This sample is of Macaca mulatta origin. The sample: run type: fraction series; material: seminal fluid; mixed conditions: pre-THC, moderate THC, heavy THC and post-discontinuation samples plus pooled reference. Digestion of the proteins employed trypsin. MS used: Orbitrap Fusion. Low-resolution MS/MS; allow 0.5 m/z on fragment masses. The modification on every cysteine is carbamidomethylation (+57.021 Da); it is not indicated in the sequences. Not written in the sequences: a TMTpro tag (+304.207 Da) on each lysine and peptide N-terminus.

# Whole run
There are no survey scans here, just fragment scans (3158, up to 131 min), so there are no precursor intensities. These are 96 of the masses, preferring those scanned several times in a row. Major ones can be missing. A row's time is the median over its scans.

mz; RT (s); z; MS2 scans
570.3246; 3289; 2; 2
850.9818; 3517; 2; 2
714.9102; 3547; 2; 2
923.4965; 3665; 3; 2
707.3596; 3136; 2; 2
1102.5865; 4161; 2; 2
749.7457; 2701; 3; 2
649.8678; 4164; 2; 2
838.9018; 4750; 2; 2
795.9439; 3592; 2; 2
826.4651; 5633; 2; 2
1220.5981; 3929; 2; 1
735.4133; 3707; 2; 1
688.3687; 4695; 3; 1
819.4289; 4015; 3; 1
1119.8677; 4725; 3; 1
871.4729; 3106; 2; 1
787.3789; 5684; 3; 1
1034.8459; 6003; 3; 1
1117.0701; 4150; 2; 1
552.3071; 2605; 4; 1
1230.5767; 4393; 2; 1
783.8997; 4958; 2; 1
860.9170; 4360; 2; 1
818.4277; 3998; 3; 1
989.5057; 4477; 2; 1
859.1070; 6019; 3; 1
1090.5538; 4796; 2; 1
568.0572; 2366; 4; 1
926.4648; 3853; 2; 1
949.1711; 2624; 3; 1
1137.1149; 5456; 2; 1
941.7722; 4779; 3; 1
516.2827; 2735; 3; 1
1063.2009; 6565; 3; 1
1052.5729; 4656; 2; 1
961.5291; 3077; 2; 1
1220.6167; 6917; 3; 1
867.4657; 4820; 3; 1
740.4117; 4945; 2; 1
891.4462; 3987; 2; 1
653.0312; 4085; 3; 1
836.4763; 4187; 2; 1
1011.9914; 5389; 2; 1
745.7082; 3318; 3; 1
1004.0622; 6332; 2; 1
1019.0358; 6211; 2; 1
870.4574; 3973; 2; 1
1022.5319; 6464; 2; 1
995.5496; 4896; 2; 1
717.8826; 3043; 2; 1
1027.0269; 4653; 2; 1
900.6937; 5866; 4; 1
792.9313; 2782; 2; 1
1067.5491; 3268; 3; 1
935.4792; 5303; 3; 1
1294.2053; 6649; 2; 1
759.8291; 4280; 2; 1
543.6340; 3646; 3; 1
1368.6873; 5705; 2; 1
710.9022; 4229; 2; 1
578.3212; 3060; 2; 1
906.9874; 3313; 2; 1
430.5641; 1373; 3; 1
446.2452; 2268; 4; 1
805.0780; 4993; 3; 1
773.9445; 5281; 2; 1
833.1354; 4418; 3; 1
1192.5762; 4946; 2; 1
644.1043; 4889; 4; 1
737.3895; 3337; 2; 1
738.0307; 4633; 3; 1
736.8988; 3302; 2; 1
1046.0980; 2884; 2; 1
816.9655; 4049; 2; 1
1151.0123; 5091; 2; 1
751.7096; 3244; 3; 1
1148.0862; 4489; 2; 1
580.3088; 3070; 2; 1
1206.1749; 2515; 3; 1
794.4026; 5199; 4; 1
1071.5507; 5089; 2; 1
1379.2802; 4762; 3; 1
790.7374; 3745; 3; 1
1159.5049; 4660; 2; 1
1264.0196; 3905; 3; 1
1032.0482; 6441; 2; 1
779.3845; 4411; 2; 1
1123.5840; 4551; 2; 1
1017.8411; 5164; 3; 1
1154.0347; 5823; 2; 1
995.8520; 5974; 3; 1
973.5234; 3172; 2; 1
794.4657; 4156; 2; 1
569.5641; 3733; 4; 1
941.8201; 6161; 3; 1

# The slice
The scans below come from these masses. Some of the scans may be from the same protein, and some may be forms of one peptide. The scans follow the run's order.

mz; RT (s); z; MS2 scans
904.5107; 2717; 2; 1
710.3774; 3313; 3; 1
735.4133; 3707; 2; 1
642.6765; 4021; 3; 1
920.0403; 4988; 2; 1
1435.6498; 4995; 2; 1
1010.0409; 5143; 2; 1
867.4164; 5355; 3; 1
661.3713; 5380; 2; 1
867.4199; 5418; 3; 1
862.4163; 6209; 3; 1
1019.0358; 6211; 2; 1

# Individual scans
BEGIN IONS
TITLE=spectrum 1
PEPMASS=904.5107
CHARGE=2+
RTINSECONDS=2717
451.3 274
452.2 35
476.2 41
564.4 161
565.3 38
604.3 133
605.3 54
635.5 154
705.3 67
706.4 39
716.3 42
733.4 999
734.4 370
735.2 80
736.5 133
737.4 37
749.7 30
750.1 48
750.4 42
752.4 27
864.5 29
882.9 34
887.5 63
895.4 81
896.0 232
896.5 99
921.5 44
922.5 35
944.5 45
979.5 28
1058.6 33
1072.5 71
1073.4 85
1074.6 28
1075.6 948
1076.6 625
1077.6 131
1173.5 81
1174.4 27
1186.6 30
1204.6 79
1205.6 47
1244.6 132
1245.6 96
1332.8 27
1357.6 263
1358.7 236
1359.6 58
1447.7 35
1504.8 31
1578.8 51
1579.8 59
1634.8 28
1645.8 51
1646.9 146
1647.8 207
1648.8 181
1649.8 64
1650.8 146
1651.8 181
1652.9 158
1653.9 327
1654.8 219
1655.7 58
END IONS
Fragment assignments: [(451.3, "y1"), (564.4, "y2"), (635.5, "y3"), (736.5, "y4"), (864.5, "y5"), (921.5, "y6"), (1075.6, "y8"), (1204.6, "y9"), (1332.8, "y10"), (476.2, "b2"), (604.3, "b3"), (733.4, "b4"), (887.5, "b6"), (944.5, "b7"), (1072.5, "b8"), (1173.5, "b9"), (1244.6, "b10"), (1357.6, "b11"), (1058.6, "y8-NH3"), (1186.6, "y9-H2O"), (716.3, "b4-NH3"), (705.3, "a4"), (895.4, "p-H2O(2+)"), (896.5, "p-NH3(2+)"), (452.2, "y1 M+1"), (565.3, "y2 M+1"), (605.3, "b3 M+1"), (734.4, "b4 M+1"), (737.4, "y4 M+1"), (1076.6, "y8 M+1"), (1174.4, "b9 M+1"), (1205.6, "y9 M+1"), (1245.6, "b10 M+1"), (1358.7, "b11 M+1")]
Proposed peptides:
1. GNQEPGGQTALK (prob. 0.99)

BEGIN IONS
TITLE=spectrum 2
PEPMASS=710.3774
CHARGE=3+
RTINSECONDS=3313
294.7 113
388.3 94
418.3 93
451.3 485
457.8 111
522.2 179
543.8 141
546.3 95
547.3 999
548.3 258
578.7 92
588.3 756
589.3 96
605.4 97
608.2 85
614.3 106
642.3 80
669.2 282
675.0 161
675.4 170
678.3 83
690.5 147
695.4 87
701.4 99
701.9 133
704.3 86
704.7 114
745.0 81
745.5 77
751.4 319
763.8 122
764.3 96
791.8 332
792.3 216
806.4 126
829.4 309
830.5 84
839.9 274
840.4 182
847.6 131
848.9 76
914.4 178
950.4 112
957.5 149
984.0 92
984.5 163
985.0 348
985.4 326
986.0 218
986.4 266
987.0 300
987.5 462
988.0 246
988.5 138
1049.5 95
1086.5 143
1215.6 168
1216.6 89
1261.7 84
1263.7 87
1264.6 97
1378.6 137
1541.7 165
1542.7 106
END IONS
Fragment assignments: [(451.3, "y1"), (588.3, "y2"), (294.7, "y2(2+)"), (751.4, "y3"), (914.4, "y4"), (457.8, "y4(2+)"), (791.8, "y10(2+)"), (418.3, "b1"), (547.3, "b2"), (701.4, "b4"), (829.4, "b5"), (957.5, "b6"), (1086.5, "b7"), (543.8, "b7(2+)"), (1215.6, "b8"), (608.2, "b8(2+)"), (1378.6, "b9"), (1541.7, "b10"), (839.9, "b11(2+)"), (847.6, "y11-H2O(2+)"), (704.7, "p-H2O(3+)"), (548.3, "b2 M+1"), (589.3, "y2 M+1"), (830.5, "b5 M+1"), (1216.6, "b8 M+1"), (1542.7, "b10 M+1")]
Proposed peptides:
1. LEPGQQEEYYHK (prob. 0.99)

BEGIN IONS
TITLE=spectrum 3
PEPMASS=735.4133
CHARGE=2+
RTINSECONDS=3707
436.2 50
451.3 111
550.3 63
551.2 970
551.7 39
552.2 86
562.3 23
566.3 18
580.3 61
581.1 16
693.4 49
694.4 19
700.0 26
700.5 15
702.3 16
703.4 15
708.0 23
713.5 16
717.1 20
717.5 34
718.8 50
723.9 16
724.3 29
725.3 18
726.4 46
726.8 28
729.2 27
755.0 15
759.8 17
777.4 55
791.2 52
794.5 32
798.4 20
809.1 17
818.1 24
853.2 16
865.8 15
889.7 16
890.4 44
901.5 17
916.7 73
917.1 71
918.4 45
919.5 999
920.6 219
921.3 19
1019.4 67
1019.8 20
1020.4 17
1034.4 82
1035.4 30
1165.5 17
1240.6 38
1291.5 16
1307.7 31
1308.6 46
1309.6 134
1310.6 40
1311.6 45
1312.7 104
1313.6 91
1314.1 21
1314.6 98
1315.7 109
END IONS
Fragment assignments: [(451.3, "y1"), (580.3, "y2"), (693.4, "y3"), (919.5, "y5"), (1034.4, "y6"), (436.2, "b1"), (551.2, "b2"), (777.4, "b4"), (890.4, "b5"), (1019.4, "b6"), (562.3, "y2-H2O"), (726.4, "p-H2O(2+)"), (581.1, "y2 M+1"), (694.4, "y3 M+1"), (920.6, "y5 M+1"), (1035.4, "y6 M+1")]
Proposed peptides:
1. MDPELEK (prob. 0.98)

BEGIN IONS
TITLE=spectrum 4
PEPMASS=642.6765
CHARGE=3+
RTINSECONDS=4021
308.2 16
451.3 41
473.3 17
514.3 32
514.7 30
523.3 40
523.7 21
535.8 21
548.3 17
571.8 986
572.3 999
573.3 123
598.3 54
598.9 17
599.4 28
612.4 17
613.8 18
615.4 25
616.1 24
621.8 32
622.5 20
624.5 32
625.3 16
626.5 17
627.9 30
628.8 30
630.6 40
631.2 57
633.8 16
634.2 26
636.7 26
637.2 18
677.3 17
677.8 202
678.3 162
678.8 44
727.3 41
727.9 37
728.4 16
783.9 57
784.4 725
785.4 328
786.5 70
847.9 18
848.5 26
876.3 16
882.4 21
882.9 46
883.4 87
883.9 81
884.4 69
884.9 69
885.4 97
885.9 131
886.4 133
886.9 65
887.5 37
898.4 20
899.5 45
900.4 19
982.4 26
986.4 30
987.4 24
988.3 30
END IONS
Fragment assignments: [(572.3, "y5"), (784.4, "y7"), (899.5, "y8"), (615.4, "b3"), (571.8, "b7(2+)"), (677.8, "b9(2+)"), (727.3, "b10(2+)"), (783.9, "b11(2+)"), (573.3, "y5 M+1"), (785.4, "y7 M+1"), (900.4, "y8 M+1")]
Proposed peptides:
1. GPRPWEDPDVLQGR (prob. 0.99)

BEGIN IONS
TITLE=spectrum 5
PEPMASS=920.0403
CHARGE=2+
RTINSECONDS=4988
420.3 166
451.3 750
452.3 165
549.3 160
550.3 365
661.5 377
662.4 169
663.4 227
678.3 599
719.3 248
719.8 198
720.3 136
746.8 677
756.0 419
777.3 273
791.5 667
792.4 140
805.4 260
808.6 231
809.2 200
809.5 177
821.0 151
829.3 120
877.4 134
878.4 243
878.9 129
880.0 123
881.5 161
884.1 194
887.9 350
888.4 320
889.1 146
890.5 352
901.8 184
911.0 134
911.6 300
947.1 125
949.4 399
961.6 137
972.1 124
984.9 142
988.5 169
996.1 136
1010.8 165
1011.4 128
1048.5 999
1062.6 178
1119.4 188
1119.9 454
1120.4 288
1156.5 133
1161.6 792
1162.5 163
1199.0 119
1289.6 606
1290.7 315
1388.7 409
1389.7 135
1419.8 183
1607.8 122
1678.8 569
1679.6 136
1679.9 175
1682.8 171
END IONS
Fragment assignments: [(451.3, "y1"), (550.3, "y2"), (791.5, "y4"), (890.5, "y5"), (961.6, "y6"), (1062.6, "y7"), (1419.8, "y10"), (420.3, "b1"), (549.3, "b2"), (777.3, "b4"), (878.4, "b5"), (949.4, "b6"), (1048.5, "b7"), (1289.6, "b9"), (1388.7, "b10"), (678.3, "b3 or y3"), (1161.6, "b8 or y8"), (911.0, "p-H2O(2+)"), (452.3, "y1 M+1"), (792.4, "y4 M+1"), (1389.7, "b10 M+1")]
Proposed peptides:
1. DEEVTAVLQVK (prob. 0.99)

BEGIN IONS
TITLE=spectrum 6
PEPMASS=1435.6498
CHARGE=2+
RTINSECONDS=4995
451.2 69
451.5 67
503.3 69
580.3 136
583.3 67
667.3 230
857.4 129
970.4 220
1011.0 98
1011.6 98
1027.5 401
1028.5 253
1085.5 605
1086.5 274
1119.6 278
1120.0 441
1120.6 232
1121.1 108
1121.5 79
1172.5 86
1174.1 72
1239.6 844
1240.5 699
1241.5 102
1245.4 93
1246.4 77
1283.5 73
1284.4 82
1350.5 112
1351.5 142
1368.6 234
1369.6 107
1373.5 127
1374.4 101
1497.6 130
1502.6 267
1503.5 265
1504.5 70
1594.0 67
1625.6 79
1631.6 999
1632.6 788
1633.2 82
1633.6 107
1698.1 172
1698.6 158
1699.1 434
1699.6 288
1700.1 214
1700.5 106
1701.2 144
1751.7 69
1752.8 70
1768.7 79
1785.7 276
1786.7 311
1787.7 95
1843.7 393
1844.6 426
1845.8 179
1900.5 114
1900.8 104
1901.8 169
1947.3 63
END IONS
Fragment assignments: [(451.2, "y1"), (580.3, "y2"), (667.3, "y3"), (1027.5, "y6"), (1239.6, "y8"), (1368.6, "y9"), (1497.6, "y10"), (1625.6, "y11"), (1785.7, "y12"), (1900.8, "y13"), (583.3, "b2"), (857.4, "b4"), (970.4, "b5"), (1085.5, "b6"), (1245.4, "b7"), (1373.5, "b8"), (1502.6, "b9"), (1631.6, "b10"), (1843.7, "b12"), (1350.5, "y9-H2O"), (1351.5, "y9-NH3"), (1768.7, "y12-NH3"), (1028.5, "y6 M+1"), (1086.5, "b6 M+1"), (1240.5, "y8 M+1"), (1246.4, "b7 M+1"), (1369.6, "y9 M+1"), (1374.4, "b8 M+1"), (1503.5, "b9 M+1"), (1632.6, "b10 M+1"), (1786.7, "y12 M+1"), (1844.6, "b12 M+1")]
Proposed peptides:
1. FMCNLDCQEEPDSCISEK (prob. 0.99)

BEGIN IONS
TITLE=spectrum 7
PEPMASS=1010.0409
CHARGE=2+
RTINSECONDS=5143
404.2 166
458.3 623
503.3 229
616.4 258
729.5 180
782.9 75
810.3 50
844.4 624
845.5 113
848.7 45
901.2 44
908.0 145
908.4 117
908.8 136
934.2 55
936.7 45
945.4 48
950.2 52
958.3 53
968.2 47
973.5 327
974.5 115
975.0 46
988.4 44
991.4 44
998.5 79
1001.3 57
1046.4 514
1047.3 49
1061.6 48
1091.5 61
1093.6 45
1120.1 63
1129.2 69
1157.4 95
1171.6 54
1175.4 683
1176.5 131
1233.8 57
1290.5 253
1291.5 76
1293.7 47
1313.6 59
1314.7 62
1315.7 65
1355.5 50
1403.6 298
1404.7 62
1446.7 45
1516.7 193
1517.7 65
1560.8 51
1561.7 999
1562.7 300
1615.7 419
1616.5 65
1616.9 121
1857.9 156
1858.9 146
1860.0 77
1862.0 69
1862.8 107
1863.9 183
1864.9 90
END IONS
Fragment assignments: [(458.3, "y4"), (1046.4, "y10"), (1175.4, "y11"), (1290.5, "y12"), (1403.6, "y13"), (1516.7, "y14"), (1615.7, "y15"), (404.2, "b1"), (503.3, "b2"), (616.4, "b3"), (729.5, "b4"), (844.4, "b5"), (973.5, "b6"), (1171.6, "b8"), (1315.7, "b10"), (1446.7, "b11"), (1561.7, "b12"), (1157.4, "y11-H2O"), (945.4, "a6"), (845.5, "b5 M+1"), (974.5, "b6 M+1"), (1047.3, "y10 M+1"), (1176.5, "y11 M+1"), (1291.5, "y12 M+1"), (1404.7, "y13 M+1"), (1517.7, "y14 M+1"), (1562.7, "b12 M+1")]
Proposed peptides:
1. VVILDEPTSGMDPVSR (prob. 0.99)

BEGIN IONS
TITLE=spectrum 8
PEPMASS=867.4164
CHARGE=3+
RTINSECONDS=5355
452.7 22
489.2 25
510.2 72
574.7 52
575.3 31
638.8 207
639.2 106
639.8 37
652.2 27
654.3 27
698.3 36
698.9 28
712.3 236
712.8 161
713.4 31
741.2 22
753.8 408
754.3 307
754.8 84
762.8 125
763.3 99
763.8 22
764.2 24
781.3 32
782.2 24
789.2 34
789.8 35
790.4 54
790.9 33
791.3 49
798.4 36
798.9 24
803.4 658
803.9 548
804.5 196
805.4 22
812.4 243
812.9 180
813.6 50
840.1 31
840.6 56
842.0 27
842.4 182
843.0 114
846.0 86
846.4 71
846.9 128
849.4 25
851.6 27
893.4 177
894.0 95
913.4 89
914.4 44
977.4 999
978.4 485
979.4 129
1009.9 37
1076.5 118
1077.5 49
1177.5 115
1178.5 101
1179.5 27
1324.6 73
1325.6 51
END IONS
Fragment assignments: [(652.2, "y5"), (781.3, "y6"), (977.4, "y8"), (1076.5, "y9"), (1177.5, "y10"), (1324.6, "y11"), (654.3, "b3"), (638.8, "b8(2+)"), (712.3, "b9(2+)"), (762.8, "b10(2+)"), (812.4, "b11(2+)"), (753.8, "b10-H2O(2+)"), (803.4, "b11-H2O(2+)"), (978.4, "y8 M+1"), (1077.5, "y9 M+1"), (1178.5, "y10 M+1"), (1325.6, "y11 M+1")]
Proposed peptides:
1. DSFHLDEQFTVPVEM(ox)MQAR (prob. 0.55)
2. DSFHLDEQFTVPVEMM(ox)QAR (prob. 0.40)

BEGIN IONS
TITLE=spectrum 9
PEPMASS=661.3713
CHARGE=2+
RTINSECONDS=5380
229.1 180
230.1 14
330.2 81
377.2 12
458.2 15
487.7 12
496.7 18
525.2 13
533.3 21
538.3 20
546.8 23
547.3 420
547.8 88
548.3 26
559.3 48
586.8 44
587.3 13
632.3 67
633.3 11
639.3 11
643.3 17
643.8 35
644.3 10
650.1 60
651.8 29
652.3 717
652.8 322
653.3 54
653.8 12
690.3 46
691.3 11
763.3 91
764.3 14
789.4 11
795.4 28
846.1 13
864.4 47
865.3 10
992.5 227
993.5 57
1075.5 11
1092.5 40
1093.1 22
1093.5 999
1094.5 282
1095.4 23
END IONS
Fragment assignments: [(229.1, "y2"), (330.2, "y3"), (559.3, "y5"), (690.3, "y6"), (533.3, "b2"), (632.3, "b3"), (763.3, "b4"), (864.4, "b5"), (992.5, "b6"), (1093.5, "b7"), (1075.5, "b7-H2O"), (652.3, "p-H2O(2+)"), (633.3, "b3 M+1"), (691.3, "y6 M+1"), (764.3, "b4 M+1"), (865.3, "b5 M+1"), (993.5, "b6 M+1"), (1094.5, "b7 M+1")]
Proposed peptides:
1. DIVMTQTPL (prob. 0.99)

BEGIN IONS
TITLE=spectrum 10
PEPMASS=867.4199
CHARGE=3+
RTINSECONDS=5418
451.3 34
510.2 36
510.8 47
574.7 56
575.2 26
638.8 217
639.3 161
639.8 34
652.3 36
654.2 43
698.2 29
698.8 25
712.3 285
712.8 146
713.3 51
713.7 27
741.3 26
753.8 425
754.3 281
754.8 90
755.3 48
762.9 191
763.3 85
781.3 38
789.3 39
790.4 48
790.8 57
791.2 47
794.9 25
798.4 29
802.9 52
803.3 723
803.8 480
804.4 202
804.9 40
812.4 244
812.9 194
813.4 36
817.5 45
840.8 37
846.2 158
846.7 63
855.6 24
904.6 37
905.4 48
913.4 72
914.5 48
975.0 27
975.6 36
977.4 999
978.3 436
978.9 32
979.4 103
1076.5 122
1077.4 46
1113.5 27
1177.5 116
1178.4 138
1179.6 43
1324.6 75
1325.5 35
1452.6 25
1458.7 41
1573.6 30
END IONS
Fragment assignments: [(652.3, "y5"), (781.3, "y6"), (977.4, "y8"), (1076.5, "y9"), (1177.5, "y10"), (1324.6, "y11"), (1452.6, "y12"), (905.4, "y15(2+)"), (654.2, "b3"), (510.2, "b6(2+)"), (574.7, "b7(2+)"), (638.8, "b8(2+)"), (712.3, "b9(2+)"), (762.9, "b10(2+)"), (812.4, "b11(2+)"), (975.0, "b14(2+)"), (1178.4, "b17(2+)"), (753.8, "b10-H2O(2+)"), (803.3, "b11-H2O(2+)"), (978.3, "y8 M+1"), (1077.4, "y9 M+1"), (1325.5, "y11 M+1")]
Proposed peptides:
1. DSFHLDEQFTVPVEM(ox)MQAR (prob. 0.60)
2. DSFHLDEQFTVPVEMM(ox)QAR (prob. 0.40)

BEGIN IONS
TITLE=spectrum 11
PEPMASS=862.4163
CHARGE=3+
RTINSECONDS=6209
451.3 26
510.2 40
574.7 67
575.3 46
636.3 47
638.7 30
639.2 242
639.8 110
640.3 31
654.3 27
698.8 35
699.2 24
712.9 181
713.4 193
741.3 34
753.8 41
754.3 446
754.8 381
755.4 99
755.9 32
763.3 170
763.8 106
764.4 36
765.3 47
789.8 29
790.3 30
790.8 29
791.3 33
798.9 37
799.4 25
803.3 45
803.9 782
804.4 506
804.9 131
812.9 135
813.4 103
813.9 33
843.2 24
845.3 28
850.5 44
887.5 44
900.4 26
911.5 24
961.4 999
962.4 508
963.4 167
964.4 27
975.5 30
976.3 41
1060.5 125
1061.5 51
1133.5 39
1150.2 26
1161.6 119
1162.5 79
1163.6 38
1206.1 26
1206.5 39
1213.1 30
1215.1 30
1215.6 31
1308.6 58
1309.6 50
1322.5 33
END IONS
Fragment assignments: [(765.3, "y6"), (961.4, "y8"), (1060.5, "y9"), (1161.6, "y10"), (1308.6, "y11"), (654.3, "b3"), (791.3, "b4"), (510.2, "b6(2+)"), (639.2, "b8(2+)"), (712.9, "b9(2+)"), (763.8, "b10(2+)"), (812.9, "b11(2+)"), (975.5, "b14(2+)"), (1206.1, "b18(2+)"), (754.3, "b10-H2O(2+)"), (803.9, "b11-H2O(2+)"), (962.4, "y8 M+1"), (1061.5, "y9 M+1"), (1162.5, "y10 M+1"), (1309.6, "y11 M+1")]
Proposed peptides:
1. DSFHLDEQ(deam)FTVPVEMMQAR (prob. 0.95)

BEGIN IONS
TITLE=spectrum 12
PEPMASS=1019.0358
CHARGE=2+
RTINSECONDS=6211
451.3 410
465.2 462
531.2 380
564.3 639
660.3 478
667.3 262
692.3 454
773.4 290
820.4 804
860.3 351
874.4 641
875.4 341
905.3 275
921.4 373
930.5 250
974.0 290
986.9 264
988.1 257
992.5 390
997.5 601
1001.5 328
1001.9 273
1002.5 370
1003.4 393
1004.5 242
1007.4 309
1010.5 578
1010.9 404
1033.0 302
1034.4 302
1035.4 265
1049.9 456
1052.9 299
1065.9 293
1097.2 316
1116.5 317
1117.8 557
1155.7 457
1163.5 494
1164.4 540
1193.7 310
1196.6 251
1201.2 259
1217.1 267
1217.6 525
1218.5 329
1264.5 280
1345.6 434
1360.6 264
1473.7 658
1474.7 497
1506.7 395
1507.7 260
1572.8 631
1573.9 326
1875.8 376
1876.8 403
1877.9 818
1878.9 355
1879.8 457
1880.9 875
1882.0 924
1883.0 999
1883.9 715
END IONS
Fragment assignments: [(531.2, "y4"), (660.3, "y5"), (773.4, "y6"), (874.4, "y7"), (1003.4, "y8"), (1116.5, "y9"), (1217.6, "y10"), (1345.6, "y11"), (1473.7, "y12"), (1572.8, "y13"), (465.2, "b1"), (564.3, "b2"), (692.3, "b3"), (820.4, "b4"), (921.4, "b5"), (1034.4, "b6"), (1163.5, "b7"), (1264.5, "b8"), (1506.7, "b10"), (1360.6, "b9-NH3"), (875.4, "y7 M+1"), (1004.5, "y8 M+1"), (1218.5, "y10 M+1"), (1474.7, "y12 M+1"), (1507.7, "b10 M+1"), (1573.9, "y13 M+1")]
Proposed peptides:
1. CVQQTIETIEENIR (prob. 0.99)

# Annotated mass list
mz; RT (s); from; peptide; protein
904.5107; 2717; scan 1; GNQEPGGQTALK; SERPINF2
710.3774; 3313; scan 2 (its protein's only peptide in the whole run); LEPGQQEEYYHK; LCAT (rests on one peptide)
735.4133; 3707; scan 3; MDPELEK; COX16
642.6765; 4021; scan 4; GPRPWEDPDVLQGR; COX16
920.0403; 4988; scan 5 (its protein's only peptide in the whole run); DEEVTAVLQVK; PIP (rests on one peptide)
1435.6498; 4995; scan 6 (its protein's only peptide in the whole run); FMCNLDCQEEPDSCISEK; GLA (rests on one peptide)
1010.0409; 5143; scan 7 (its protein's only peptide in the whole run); VVILDEPTSGMDPVSR; ABC transporter domain-containing protein (A0A5F8AR55) (rests on one peptide)
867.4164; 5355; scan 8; DSFHLDEQFTVPVEM(ox)MQAR (site uncertain); SERPINF2
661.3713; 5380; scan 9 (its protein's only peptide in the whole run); DIVMTQTPL; IGKV2-86 (rests on one peptide)
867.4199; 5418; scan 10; DSFHLDEQFTVPVEM(ox)MQAR (site uncertain); SERPINF2
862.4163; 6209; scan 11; DSFHLDEQ(deam)FTVPVEMMQAR; SERPINF2
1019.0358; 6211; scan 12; CVQQTIETIEENIR; ERAP1

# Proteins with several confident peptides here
- Scans 1, 8, 10 and 11: 2 peptides of Serpin family F member 2 (SERPINF2, F7BTD3). These scans cover residues 156-167 and 356-374 of its 594 residues.
- Scans 3 and 4: 2 peptides of Cytochrome c oxidase assembly protein COX16 homolog, mitochondrial (COX16, A0A1D5R1G0). These scans cover residues 124-130 and 159-172 of its 182 residues.